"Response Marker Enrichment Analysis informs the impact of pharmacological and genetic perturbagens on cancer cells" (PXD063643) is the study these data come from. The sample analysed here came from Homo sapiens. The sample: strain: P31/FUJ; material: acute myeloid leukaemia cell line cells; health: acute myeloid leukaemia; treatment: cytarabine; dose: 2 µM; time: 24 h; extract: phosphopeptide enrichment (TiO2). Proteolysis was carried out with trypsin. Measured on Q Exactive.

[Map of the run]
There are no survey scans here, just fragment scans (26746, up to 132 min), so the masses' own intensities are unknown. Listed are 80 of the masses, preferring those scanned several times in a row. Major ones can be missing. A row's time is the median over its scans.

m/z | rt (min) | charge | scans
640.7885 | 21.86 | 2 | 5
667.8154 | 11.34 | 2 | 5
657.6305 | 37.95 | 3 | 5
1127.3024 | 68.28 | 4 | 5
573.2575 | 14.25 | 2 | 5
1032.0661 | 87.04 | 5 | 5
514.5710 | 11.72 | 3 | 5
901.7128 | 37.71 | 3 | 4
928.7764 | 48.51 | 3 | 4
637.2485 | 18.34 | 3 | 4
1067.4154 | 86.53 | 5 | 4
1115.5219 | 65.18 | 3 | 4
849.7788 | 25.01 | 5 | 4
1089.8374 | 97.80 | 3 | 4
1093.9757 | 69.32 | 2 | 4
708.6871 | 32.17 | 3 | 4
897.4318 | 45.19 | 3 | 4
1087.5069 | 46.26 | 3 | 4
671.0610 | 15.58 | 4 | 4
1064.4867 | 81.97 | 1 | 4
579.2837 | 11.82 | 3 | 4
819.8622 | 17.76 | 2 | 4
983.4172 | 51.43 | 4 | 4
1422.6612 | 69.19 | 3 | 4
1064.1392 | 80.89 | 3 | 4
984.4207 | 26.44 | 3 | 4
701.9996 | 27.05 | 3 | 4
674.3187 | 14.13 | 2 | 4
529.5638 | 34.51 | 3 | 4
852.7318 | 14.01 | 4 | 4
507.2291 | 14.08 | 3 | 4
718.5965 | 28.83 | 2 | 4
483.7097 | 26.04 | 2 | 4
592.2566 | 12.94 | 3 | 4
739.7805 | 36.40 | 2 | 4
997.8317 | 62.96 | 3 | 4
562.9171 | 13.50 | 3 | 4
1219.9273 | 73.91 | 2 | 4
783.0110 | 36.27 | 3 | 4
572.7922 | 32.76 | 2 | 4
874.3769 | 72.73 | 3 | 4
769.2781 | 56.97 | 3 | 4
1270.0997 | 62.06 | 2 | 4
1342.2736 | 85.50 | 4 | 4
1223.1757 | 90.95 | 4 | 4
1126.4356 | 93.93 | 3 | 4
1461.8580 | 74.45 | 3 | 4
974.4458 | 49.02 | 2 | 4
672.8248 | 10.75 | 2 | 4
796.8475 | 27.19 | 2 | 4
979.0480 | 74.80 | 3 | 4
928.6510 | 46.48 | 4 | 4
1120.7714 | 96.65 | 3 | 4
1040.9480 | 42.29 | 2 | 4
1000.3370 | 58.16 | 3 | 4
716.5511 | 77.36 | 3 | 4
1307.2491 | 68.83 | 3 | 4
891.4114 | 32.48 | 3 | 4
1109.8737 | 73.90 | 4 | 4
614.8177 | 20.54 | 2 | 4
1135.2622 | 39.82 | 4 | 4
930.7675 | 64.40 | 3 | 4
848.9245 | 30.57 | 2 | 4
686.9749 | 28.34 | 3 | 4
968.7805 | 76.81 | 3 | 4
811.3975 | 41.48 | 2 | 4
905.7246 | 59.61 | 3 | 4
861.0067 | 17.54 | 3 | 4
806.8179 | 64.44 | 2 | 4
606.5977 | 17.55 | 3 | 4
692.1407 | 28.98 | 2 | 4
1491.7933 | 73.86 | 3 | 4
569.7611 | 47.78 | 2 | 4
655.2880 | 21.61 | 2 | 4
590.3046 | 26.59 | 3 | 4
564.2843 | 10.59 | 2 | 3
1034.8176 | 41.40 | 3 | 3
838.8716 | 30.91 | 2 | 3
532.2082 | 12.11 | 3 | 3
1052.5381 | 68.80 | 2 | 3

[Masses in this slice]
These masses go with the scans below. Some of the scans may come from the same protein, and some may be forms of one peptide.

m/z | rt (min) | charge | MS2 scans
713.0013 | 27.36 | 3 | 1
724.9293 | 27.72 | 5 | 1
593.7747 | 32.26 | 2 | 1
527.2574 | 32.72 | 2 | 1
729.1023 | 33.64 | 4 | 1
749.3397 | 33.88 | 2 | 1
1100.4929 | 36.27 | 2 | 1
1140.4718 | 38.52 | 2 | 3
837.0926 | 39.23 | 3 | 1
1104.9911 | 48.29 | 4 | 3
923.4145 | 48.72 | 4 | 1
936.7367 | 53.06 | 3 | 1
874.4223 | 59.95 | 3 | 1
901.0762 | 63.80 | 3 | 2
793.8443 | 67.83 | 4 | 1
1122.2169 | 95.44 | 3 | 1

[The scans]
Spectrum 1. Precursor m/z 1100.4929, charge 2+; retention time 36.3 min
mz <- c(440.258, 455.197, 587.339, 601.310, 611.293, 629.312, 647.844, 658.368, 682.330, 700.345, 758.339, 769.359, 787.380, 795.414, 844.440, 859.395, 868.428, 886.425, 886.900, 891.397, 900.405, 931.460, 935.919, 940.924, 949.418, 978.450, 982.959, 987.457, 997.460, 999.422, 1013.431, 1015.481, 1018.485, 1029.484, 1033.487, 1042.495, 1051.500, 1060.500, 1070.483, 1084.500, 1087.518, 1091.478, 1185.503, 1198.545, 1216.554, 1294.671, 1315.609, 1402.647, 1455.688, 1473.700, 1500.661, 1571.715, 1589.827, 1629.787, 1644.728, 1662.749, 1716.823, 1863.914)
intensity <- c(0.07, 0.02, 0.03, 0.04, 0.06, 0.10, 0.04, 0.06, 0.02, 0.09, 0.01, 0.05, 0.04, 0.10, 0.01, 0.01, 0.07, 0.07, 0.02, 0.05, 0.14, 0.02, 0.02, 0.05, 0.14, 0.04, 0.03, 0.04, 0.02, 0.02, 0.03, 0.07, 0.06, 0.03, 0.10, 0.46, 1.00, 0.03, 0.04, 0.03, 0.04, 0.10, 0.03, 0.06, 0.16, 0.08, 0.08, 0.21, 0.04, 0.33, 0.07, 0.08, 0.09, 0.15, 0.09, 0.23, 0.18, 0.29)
Fragment matches: y4+ at 440.26; y5+ at 587.34; y6+ at 658.37; y8+ at 844.44; y9+ at 931.46; y10+ at 1018.49; y11+ at 1185.50; y14+ at 1500.66; b6+ at 629.31; b7+ at 700.35; b8+ at 787.38; b9+ at 886.43; b10+ at 1015.48; y11-H3PO4+ at 1087.52; y12-H3PO4+ at 1216.55; y14-H3PO4+ at 1402.65; y15-H3PO4+ at 1473.70; y17-H3PO4+ at 1629.79; y18-H3PO4+ at 1716.82; y19-H3PO4+ at 1863.91; y20-H3PO4++ at 982.96; b4-H2O+ at 455.20; b6-H2O+ at 611.29; b7-H2O+ at 682.33; b8-H2O+ at 769.36; b9-H2O+ at 868.43; b10-H2O+ at 997.46; b11-H3PO4+ at 1084.50; b14-H3PO4+ at 1315.61; b16-H3PO4++ at 758.34; b17-H3PO4+ at 1662.75; b18-H3PO4++ at 900.41; b20-H3PO4++ at 978.45; a6+ at 601.31; parent-H3PO4++ at 1051.50; parent-H2O++ at 1091.48
First choice: HTFSGVASVES(ph)SSGEAFHVGK
Probability correct: 0.85
Runners-up: HTFSGVASVESS(ph)SGEAFHVGK (0.10)
The site of the modification is ambiguous.

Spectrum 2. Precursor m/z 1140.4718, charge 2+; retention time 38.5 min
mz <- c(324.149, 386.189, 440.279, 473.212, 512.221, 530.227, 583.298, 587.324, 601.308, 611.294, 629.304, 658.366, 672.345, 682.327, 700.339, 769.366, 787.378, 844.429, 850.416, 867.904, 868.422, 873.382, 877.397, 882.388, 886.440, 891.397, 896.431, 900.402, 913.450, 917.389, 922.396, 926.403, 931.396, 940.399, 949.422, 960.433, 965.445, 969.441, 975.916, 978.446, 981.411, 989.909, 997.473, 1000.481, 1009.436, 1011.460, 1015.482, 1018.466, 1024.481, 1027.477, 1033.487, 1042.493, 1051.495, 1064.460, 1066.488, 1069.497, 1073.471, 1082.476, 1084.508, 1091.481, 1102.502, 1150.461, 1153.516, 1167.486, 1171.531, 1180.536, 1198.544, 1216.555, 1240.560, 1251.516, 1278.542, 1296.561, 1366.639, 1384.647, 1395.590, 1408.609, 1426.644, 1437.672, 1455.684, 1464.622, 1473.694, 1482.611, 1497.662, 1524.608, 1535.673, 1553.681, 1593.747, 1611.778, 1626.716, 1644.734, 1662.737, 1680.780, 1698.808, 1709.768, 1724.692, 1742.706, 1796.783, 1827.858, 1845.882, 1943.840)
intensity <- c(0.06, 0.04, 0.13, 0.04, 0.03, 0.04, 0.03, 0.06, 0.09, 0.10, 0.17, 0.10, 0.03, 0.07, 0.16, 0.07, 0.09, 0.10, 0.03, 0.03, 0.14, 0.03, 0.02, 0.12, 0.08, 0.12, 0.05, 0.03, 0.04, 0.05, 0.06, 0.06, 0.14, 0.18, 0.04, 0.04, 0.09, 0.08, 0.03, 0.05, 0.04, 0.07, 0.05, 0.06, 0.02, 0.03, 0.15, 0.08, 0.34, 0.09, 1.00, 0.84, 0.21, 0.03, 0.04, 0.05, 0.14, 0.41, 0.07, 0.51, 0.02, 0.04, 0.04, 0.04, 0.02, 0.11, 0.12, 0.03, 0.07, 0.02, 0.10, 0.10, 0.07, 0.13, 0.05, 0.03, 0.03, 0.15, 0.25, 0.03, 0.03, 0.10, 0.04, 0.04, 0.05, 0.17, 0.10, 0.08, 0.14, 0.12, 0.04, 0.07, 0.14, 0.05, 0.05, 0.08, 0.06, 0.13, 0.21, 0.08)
Relative to scan 1, the neutral mass is about 79.96 Da heavier. Recurring here: that scan's b6+, b7+, b8+, b9+, b10+, y5+, y6+ and y8+.
Fragment matches: y5+ at 587.32; y6+ at 658.37; y8+ at 844.43; b4+ at 473.21; b6+ at 629.30; b7+ at 700.34; b8+ at 787.38; b9+ at 886.44; b10+ at 1015.48; y9-H3PO4+ at 913.45; y10-H3PO4+ at 1000.48; y11-H3PO4+ at 1167.49; y13-H3PO4+ at 1395.59; y14-H3PO4+ at 1482.61; y17-H3PO4+ at 1709.77; y18-H3PO4+ at 1796.78; y19-H3PO4+ at 1943.84; b5-H2O+ at 512.22; b6-H2O+ at 611.29; b7-H2O+ at 682.33; b8-H2O+ at 769.37; b9-H2O+ at 868.42; b10-H2O+ at 997.47; b11-H3PO4+ at 1084.51; b12-H3PO4+ at 1171.53; b15-H3PO4+ at 1524.61; b17-H3PO4+ at 1742.71; b19-H3PO4++ at 989.91; a6+ at 601.31; a7+ at 672.35; parent-H3PO4++ at 1091.48
First choice: HTFSGVASVES(ph)SS(ph)GEAFHVGK
Probability correct: 0.70
Runners-up: HTFSGVASVESS(ph)S(ph)GEAFHVGK (0.20); HTFSGVASVES(ph)S(ph)SGEAFHVGK (0.10)
The site of the modification is ambiguous.

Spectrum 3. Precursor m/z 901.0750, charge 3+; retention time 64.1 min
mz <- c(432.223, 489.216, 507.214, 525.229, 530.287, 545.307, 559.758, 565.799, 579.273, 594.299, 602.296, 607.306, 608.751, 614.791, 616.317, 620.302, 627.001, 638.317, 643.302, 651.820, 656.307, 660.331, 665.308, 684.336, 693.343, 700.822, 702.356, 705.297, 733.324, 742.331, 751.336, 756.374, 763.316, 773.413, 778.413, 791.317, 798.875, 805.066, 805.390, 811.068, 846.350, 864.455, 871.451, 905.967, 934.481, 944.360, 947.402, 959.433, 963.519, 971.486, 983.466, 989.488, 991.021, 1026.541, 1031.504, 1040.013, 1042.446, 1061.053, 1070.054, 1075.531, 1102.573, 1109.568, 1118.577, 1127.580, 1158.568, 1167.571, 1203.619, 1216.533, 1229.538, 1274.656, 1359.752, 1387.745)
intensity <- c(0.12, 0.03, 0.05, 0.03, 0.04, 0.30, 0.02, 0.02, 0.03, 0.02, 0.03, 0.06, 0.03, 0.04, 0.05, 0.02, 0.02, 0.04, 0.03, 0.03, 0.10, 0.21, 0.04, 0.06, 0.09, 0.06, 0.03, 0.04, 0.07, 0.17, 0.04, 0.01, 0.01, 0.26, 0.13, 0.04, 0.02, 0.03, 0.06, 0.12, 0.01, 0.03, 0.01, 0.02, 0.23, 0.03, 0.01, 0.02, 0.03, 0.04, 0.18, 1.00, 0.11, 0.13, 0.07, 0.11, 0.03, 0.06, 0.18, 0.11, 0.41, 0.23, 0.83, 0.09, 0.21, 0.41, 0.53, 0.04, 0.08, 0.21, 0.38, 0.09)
Fragment matches: y4+ at 432.22; y5+ at 545.31; y6+ at 660.33; y7+ at 773.41; y9+ at 989.49; y10+ at 1102.57; y11+ at 1203.62; y12+ at 1274.66; y13+ at 1387.75; b6+ at 525.23; b7+ at 638.32; y6-NH3+ at 643.30; y9-H2O+ at 971.49; y16-H3PO4++ at 871.45; y18-H3PO4++ at 983.47; y19-H3PO4++ at 1040.01; y20-H3PO4++ at 1075.53; y22-H3PO4++ at 1167.57; b6-H2O+ at 507.21; b7-H2O+ at 620.30; b12-H3PO4++ at 608.75; b15-H3PO4++ at 751.34; b15-H2O++ at 791.32
First choice: DGPPSALGS(ph)RES(ph)LATLSELDLGAER
Probability correct: 0.99
Runners-up: none

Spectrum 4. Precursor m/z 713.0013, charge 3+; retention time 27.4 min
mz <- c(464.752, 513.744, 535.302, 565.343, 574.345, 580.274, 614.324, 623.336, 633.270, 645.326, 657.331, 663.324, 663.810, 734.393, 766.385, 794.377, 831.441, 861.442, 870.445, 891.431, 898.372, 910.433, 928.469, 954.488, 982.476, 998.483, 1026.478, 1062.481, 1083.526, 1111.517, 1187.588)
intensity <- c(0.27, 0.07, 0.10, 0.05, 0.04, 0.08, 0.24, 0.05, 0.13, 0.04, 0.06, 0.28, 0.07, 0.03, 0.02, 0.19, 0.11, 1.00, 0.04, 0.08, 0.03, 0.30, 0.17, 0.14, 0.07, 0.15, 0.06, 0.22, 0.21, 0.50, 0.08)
Fragment matches: y5+ at 633.27; y9+ at 1026.48; y9++ at 513.74; y17++ at 910.43; b10+ at 982.48; b11+ at 1111.52; y5-H3PO4+ at 535.30; y7-H3PO4+ at 734.39; y8-H3PO4+ at 831.44; y9-H3PO4++ at 464.75; y17-H3PO4++ at 861.44; y19-H3PO4++ at 954.49; a11+ at 1083.53
First choice: MSVPGRPAGEEPPAQPPS(ph)PR
Probability correct: 0.90
Runners-up: none

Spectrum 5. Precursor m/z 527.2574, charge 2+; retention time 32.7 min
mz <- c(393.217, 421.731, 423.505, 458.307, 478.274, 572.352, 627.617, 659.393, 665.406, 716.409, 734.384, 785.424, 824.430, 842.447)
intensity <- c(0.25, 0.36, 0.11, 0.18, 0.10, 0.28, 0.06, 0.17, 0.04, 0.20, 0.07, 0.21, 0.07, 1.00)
Fragment matches: y4+ at 458.31; y5+ at 572.35; y6+ at 659.39; y7+ at 716.41; y8-H3PO4+ at 785.42; y8-H3PO4++ at 393.22; y9-H3PO4+ at 842.45; y9-H3PO4++ at 421.73; parent-H3PO4++ at 478.27
First choice: LGS(ph)GSNGLLR
Probability correct: 0.99
Runners-up: none

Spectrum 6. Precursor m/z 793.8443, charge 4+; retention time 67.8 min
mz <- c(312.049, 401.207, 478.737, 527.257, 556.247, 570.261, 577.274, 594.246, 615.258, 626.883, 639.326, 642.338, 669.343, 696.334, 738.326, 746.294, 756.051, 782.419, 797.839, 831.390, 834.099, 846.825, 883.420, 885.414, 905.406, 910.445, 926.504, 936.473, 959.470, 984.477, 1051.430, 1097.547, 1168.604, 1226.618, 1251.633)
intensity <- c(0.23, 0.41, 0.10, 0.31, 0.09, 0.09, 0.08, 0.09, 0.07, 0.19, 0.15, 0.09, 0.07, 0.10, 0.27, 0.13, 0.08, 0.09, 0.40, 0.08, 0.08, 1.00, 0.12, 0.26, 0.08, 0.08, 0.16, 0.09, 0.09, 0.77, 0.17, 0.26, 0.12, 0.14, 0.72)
Fragment matches: y3+ at 401.21; y6+ at 738.33; b8+ at 885.41; b9+ at 984.48; b10+ at 1097.55; b11+ at 1168.60; y5-H3PO4+ at 527.26; y8-H3PO4+ at 883.42; y10-H3PO4++ at 594.25; y15-H3PO4++ at 846.83; b12-H2O+ at 1251.63
First choice: DSLLDGHFVLATLSDTDSHS(ph)QDLGS(ph)PER
Probability correct: 0.60
Runners-up: DSLLDGHFVLATLSDTDS(ph)HSQDLGS(ph)PER (0.15); DSLLDGHFVLATLS(ph)DTDSHSQDLGS(ph)PER (0.10); DSLLDGHFVLATLSDT(ph)DSHSQDLGS(ph)PER (0.05)
The site of the modification is ambiguous.

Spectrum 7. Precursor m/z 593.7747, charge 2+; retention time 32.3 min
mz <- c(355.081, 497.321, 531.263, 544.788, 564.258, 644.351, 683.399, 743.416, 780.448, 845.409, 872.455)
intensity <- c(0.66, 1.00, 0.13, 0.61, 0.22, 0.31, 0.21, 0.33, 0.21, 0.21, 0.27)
Fragment matches: y4+ at 497.32; y5+ at 683.40; y6+ at 780.45; b8-H3PO4+ at 845.41; parent-H3PO4++ at 544.79
First choice: (pyro)-QS(ph)AGPWPRPK
Probability correct: 0.90
Runners-up: none

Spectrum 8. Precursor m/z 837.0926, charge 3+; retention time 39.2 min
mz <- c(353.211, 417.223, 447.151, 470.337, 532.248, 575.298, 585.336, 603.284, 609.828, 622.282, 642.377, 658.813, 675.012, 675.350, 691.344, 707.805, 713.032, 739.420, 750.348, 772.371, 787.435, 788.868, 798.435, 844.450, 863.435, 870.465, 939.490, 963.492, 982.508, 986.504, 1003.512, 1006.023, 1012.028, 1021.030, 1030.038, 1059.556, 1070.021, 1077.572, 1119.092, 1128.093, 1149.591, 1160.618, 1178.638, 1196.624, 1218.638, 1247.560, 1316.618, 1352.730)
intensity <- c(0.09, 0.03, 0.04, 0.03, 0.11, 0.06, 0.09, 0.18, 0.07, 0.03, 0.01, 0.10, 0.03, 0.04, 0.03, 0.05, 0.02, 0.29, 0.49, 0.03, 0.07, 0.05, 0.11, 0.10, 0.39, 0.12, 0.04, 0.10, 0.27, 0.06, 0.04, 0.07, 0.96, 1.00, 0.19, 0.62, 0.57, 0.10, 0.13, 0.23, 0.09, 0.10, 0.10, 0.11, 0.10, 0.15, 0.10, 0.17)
Fragment matches: y5+ at 532.25; y6+ at 603.28; y7+ at 750.35; y8+ at 863.44; y10+ at 1059.56; y19++ at 1070.02; y19-H3PO4++ at 1021.03; y20-H3PO4++ at 1077.57; y21-H3PO4++ at 1128.09; b13-H3PO4+ at 1352.73; b22-H3PO4++ at 1119.09; internal PYR at 417.22; internal PVIFAG at 585.34; internal PYRPKP at 739.42
First choice: GVTIPYRPKPSSS(ph)PVIFAGGQDR
Probability correct: 0.70
Runners-up: GVTIPYRPKPSS(ph)SPVIFAGGQDR (0.10); GVTIPYRPKPS(ph)SSPVIFAGGQDR (0.05)
The site of the modification is ambiguous.

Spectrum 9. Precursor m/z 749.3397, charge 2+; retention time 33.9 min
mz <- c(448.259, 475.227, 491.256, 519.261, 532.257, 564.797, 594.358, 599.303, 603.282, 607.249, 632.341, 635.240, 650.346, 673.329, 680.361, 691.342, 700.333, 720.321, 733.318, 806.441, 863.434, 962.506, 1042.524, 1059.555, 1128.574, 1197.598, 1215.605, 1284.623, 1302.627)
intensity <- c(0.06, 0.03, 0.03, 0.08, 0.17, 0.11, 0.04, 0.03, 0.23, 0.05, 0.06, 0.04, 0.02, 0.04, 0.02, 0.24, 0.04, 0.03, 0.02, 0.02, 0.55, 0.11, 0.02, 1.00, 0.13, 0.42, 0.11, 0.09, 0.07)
Fragment matches: y4+ at 475.23; y6+ at 603.28; y8+ at 863.43; y9+ at 962.51; y10+ at 1059.56; b6+ at 635.24; y7-NH3+ at 733.32; y10-NH3+ at 1042.52; y11-H3PO4+ at 1128.57; y11-H3PO4++ at 564.80; y12-H3PO4+ at 1215.61; y13-H3PO4+ at 1302.63; b7-H3PO4+ at 650.35; a6+ at 607.25
First choice: PSSS(ph)PVIFAGGQDR
Probability correct: 0.98
Runners-up: none

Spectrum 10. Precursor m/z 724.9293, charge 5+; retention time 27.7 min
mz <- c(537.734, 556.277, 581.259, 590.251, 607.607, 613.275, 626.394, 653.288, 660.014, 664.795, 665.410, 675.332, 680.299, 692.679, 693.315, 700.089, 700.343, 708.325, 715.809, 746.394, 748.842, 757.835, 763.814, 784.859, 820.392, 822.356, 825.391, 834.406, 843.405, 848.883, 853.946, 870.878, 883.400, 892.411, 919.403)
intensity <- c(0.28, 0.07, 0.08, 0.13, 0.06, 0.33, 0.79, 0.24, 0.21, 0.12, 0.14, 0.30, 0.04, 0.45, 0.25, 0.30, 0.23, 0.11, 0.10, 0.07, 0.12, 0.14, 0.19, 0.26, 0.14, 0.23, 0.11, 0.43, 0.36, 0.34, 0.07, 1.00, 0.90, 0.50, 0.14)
Fragment matches: y10++ at 556.28; y12++ at 664.80; y13++ at 693.32; y14++ at 757.84; y15++ at 822.36; y16++ at 870.88; y17++ at 919.40; y17+++ at 613.28; b14++ at 784.86; b15++ at 820.39; b16++ at 848.88; b17++ at 892.41; y14-H2O++ at 748.84; b13-H3PO4++ at 700.34; b17-H3PO4++ at 843.41; b17-H2O++ at 883.40
First choice: KS(ph)SFNVSDVARPEAAGSPPEEGGC(cam)TEGTPAKDHR
Probability correct: 0.30
Runners-up: KSS(ph)FNVSDVARPEAAGSPPEEGGC(cam)TEGTPAKDHR (0.30); KSSFNVS(ph)DVARPEAAGSPPEEGGC(cam)TEGTPAKDHR (0.25)
The site of the modification is ambiguous.

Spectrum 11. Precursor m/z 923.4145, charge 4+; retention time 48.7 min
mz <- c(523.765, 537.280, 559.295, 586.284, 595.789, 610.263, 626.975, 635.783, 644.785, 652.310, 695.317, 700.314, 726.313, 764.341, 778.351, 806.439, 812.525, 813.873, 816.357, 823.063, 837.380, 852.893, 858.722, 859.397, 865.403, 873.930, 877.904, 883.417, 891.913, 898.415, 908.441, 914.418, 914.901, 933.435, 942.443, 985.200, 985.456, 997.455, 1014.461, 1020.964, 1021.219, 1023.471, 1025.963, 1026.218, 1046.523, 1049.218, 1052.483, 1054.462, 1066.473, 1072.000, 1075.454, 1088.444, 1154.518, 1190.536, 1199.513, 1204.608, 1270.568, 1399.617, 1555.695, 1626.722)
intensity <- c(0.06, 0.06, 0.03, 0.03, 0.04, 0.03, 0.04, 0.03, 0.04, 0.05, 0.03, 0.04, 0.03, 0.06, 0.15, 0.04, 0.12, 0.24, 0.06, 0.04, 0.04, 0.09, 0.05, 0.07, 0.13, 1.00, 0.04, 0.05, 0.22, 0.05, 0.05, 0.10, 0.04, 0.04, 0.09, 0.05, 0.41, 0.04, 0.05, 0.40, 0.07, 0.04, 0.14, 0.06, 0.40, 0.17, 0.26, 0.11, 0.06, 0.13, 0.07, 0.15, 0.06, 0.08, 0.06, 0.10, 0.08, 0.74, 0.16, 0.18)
Fragment matches: y8+ at 908.44; y9+ at 1023.47; y10+ at 1154.52; y13+ at 1399.62; y13++ at 700.31; y15+ at 1555.70; y15++ at 778.35; y16+ at 1626.72; y16++ at 813.87; y18++ at 891.91; y19++ at 942.44; y22++ at 1072.00; b13++ at 644.79; y18-NH3++ at 883.42; y19-H2O++ at 933.44; b9-NH3+ at 837.38; b12-H2O+ at 1199.51; b13-H2O+ at 1270.57; b13-H3PO4++ at 595.79; b13-H2O++ at 635.78; b16-H2O++ at 816.36
First choice: EAGSGPARQS(ph)PVAMETASTGVAGVSSAMDHTFSTTSK
Probability correct: 0.80
Runners-up: EAGS(ph)GPARQSPVAMETASTGVAGVSSAMDHTFSTTSK (0.05)
The site of the modification is ambiguous.

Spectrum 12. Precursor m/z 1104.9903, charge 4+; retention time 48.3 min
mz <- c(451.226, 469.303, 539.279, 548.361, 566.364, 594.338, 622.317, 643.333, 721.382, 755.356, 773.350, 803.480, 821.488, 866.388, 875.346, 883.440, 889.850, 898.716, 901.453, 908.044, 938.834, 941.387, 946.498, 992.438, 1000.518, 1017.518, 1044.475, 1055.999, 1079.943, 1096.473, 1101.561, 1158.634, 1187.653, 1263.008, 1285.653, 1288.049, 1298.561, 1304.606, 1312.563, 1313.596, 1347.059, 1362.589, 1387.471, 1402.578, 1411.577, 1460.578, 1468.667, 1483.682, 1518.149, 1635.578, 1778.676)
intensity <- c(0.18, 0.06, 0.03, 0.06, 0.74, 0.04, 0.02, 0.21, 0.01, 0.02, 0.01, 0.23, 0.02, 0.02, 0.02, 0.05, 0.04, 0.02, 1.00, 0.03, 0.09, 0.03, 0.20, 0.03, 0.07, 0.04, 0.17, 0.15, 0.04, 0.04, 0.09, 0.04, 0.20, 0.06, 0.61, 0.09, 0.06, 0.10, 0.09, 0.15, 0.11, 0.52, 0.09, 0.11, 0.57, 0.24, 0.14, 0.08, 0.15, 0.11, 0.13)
Fragment matches: y5+ at 566.36; y8+ at 901.45; y8++ at 451.23; y9+ at 1000.52; y10+ at 1101.56; y12+ at 1285.65; y12++ at 643.33; y23++ at 1288.05; y8-H3PO4+ at 803.48; y8-H2O+ at 883.44; y12-H3PO4++ at 594.34; b12-H3PO4+ at 1158.63; internal PSTVPG at 539.28
First choice: VLPSISLS(ph)PGPQPPKS(ph)PGPHS(ph)EEEDEAEPSTVPGT(ph)PPPKK
Probability correct: 0.15
Runners-up: VLPS(ph)ISLS(ph)PGPQPPKS(ph)PGPHSEEEDEAEPSTVPGT(ph)PPPKK (0.10); VLPSIS(ph)LS(ph)PGPQPPKS(ph)PGPHSEEEDEAEPSTVPGT(ph)PPPKK (0.10); VLPSIS(ph)LSPGPQPPKS(ph)PGPHS(ph)EEEDEAEPSTVPGT(ph)PPPKK (0.05)
The site of the modification is ambiguous.

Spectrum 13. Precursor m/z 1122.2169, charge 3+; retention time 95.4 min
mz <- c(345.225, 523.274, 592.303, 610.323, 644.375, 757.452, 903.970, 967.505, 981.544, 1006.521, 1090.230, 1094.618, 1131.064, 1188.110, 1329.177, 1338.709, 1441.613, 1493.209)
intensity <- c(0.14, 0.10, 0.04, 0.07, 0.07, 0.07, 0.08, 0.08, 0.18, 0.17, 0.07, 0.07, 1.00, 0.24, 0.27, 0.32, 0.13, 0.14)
Fragment matches: y3+ at 345.23; y6+ at 644.38; y7+ at 757.45; y9+ at 981.54; y10+ at 1094.62; y12+ at 1338.71; y19++ at 967.51; y22++ at 1131.06; y26++ at 1329.18; b7-H3PO4+ at 610.32; b11-H3PO4+ at 1006.52
First choice: S(ph)PLTAASPGELPTEGAGPDVVEDISHLLADVAR
Probability correct: 0.40
Runners-up: SPLTAAS(ph)PGELPTEGAGPDVVEDISHLLADVAR (0.40); SPLT(ph)AASPGELPTEGAGPDVVEDISHLLADVAR (0.05)
The site of the modification is ambiguous.

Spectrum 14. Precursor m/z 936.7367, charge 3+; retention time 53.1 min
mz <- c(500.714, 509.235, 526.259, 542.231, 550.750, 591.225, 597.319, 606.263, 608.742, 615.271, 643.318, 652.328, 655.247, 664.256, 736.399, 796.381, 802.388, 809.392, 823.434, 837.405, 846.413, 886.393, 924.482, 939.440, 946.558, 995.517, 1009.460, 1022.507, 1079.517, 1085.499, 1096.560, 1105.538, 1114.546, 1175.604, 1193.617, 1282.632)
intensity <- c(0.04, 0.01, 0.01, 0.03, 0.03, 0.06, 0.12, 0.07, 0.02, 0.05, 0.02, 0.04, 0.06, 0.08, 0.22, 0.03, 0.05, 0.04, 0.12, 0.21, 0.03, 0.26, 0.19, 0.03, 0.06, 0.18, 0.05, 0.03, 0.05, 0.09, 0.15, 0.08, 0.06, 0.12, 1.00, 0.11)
Fragment matches: y4+ at 526.26; y6+ at 736.40; y7+ at 823.43; y8+ at 924.48; y9+ at 995.52; y10+ at 1096.56; y11+ at 1193.62; y11++ at 597.32; y4-NH3+ at 509.24; y11-H2O+ at 1175.60; y12-H2O++ at 652.33
First choice: (ac)-MDPPS(ph)PSRTS(ph)QTQPTATSPLTSYR
Probability correct: 0.25
Runners-up: (ac)-MDPPS(ph)PS(ph)RTSQTQPTATSPLTSYR (0.20); (ac)-MDPPS(ph)PSRT(ph)SQTQPTATSPLTSYR (0.15); (ac)-MDPPS(ph)PSRTSQT(ph)QPTATSPLTSYR (0.10)
The site of the modification is ambiguous.

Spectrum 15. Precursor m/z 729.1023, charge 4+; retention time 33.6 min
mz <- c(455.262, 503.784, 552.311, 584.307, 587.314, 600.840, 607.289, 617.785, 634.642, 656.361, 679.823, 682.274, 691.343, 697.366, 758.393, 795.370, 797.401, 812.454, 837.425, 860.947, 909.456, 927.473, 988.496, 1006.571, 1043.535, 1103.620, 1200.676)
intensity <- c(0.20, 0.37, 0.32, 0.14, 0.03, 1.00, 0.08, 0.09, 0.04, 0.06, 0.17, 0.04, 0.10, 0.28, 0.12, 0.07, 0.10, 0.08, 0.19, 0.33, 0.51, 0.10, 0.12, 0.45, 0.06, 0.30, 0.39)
Fragment matches: y5+ at 587.31; y7+ at 812.45; y8++ at 455.26; y9+ at 1006.57; y9++ at 503.78; y10+ at 1103.62; y10++ at 552.31; y11+ at 1200.68; y11++ at 600.84; y14++ at 758.39; y16++ at 837.43; b6+ at 682.27; b7+ at 795.37; y12-H2O++ at 656.36; b6-H3PO4+ at 584.31; b9-H3PO4+ at 927.47
First choice: SKGS(ph)LEITESQSADAEPPPPPKPDLSR
Probability correct: 0.50
Runners-up: S(ph)KGSLEITESQSADAEPPPPPKPDLSR (0.40)
The site of the modification is ambiguous.

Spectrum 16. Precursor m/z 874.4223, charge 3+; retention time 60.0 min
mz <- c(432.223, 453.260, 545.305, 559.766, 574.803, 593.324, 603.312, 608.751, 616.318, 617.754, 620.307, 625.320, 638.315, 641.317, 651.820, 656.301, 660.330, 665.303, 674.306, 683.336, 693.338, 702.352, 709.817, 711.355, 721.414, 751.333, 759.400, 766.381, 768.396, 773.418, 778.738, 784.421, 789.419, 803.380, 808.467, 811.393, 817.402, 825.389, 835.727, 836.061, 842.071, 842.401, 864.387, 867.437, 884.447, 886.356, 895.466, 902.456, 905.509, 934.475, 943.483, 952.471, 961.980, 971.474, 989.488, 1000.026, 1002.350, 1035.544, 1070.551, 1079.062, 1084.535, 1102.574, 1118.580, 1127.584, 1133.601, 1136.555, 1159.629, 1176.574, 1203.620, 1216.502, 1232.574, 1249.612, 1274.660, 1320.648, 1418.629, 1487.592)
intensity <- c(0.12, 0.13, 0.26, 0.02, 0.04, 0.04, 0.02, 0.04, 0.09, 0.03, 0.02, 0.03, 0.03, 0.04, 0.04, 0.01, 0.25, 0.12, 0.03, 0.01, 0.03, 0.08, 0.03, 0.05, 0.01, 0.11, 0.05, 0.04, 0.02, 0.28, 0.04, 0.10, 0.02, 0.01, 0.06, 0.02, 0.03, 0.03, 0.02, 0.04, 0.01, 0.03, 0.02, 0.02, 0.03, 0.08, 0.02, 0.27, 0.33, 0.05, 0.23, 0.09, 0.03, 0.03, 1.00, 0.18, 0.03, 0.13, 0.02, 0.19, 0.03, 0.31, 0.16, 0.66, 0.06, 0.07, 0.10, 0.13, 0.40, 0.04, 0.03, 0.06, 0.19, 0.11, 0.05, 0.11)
Compared with scan 3, this peptide measures about 79.96 Da lighter. Shared peaks include scan 3's y4+, y5+, y6+, y7+, y9+, y10+, y11+ and y12+.
Fragment matches: y4+ at 432.22; y5+ at 545.31; y6+ at 660.33; y7+ at 773.42; y8+ at 902.46; y9+ at 989.49; y10+ at 1102.57; y11+ at 1203.62; y12+ at 1274.66; y20++ at 1084.54; y22++ at 1176.57; b7+ at 638.32; b12++ at 617.75; b13++ at 674.31; b14+ at 1418.63; b14++ at 709.82; y8-H2O+ at 884.45; y9-H2O+ at 971.47; y18-H3PO4++ at 943.48; y19-H3PO4++ at 1000.03; y20-H3PO4++ at 1035.54; y21-H3PO4++ at 1079.06; y22-H3PO4++ at 1127.58; b7-H2O+ at 620.31; b12-H2O+ at 1216.50; b12-H2O++ at 608.75; b13-H3PO4+ at 1249.61; b14-H3PO4+ at 1320.65; b15-H3PO4++ at 711.36; b15-H2O++ at 751.33
First choice: DGPPSALGS(ph)RESLATLSELDLGAER
Probability correct: 0.85
Runners-up: DGPPSALGSRES(ph)LATLSELDLGAER (0.15)
The site of the modification is ambiguous.

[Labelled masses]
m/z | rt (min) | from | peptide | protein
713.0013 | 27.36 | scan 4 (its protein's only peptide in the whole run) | MSVPGRPAGEEPPAQPPS(ph)PR | WDFY4 (rests on one peptide)
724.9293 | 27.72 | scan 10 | KS(ph)SFNVSDVARPEAAGSPPEEGGC(cam)TEGTPAKDHR (site uncertain) | ARHGAP45
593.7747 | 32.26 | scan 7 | (pyro)-QS(ph)AGPWPRPK | RASAL3
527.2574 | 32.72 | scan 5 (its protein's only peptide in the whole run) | LGS(ph)GSNGLLR | SENP2 (rests on one peptide)
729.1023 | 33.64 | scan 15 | SKGS(ph)LEITESQSADAEPPPPPKPDLSR (site uncertain) | ZDHHC5
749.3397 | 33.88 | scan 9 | PSSS(ph)PVIFAGGQDR | PCBP2
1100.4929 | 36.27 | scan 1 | HTFSGVASVES(ph)SSGEAFHVGK (site uncertain) | AHSG of Bos taurus, a contaminant
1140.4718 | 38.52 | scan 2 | HTFSGVASVES(ph)SS(ph)GEAFHVGK (site uncertain) | AHSG of Bos taurus, a contaminant
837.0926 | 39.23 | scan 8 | GVTIPYRPKPSSS(ph)PVIFAGGQDR (site uncertain) | PCBP2
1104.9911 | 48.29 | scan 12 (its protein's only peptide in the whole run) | VLPSISLS(ph)PGPQPPKS(ph)PGPHS(ph)EEEDEAEPSTVPGT(ph)PPPKK (only a guess) | RAD9A, if the peptide is right (rests on one peptide)
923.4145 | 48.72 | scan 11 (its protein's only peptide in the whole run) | EAGSGPARQS(ph)PVAMETASTGVAGVSSAMDHTFSTTSK (site uncertain) | RTN1 (rests on one peptide)
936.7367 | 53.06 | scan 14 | (ac)-MDPPS(ph)PSRTS(ph)QTQPTATSPLTSYR (only a guess) | RASAL3, if the peptide is right
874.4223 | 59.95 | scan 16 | DGPPSALGS(ph)RESLATLSELDLGAER (site uncertain) | RASAL3
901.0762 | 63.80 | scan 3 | DGPPSALGS(ph)RES(ph)LATLSELDLGAER | RASAL3
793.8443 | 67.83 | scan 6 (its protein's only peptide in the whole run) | DSLLDGHFVLATLSDTDSHS(ph)QDLGS(ph)PER (site uncertain) | RAD9A (rests on one peptide)
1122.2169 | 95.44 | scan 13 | S(ph)PLTAASPGELPTEGAGPDVVEDISHLLADVAR (site uncertain) | ARHGAP45

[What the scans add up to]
- Scans 3, 7 and 16: 2 peptides of RAS protein activator like-3 (RASAL3, Q86YV0). These scans cover residues 220-244 and 830-839 of its 1011 residues. Scan 14 may belong here too.
- Scans 8 and 9: 2 peptides of Poly(rC)-binding protein 2 (PCBP2, Q15366). These scans cover residues 177-199 of its 365 residues.
- Scans 10 and 13: 2 peptides of Rho GTPase-activating protein 45 (ARHGAP45, Q92619). These scans cover residues 93-125 and 576-609 of its 1136 residues.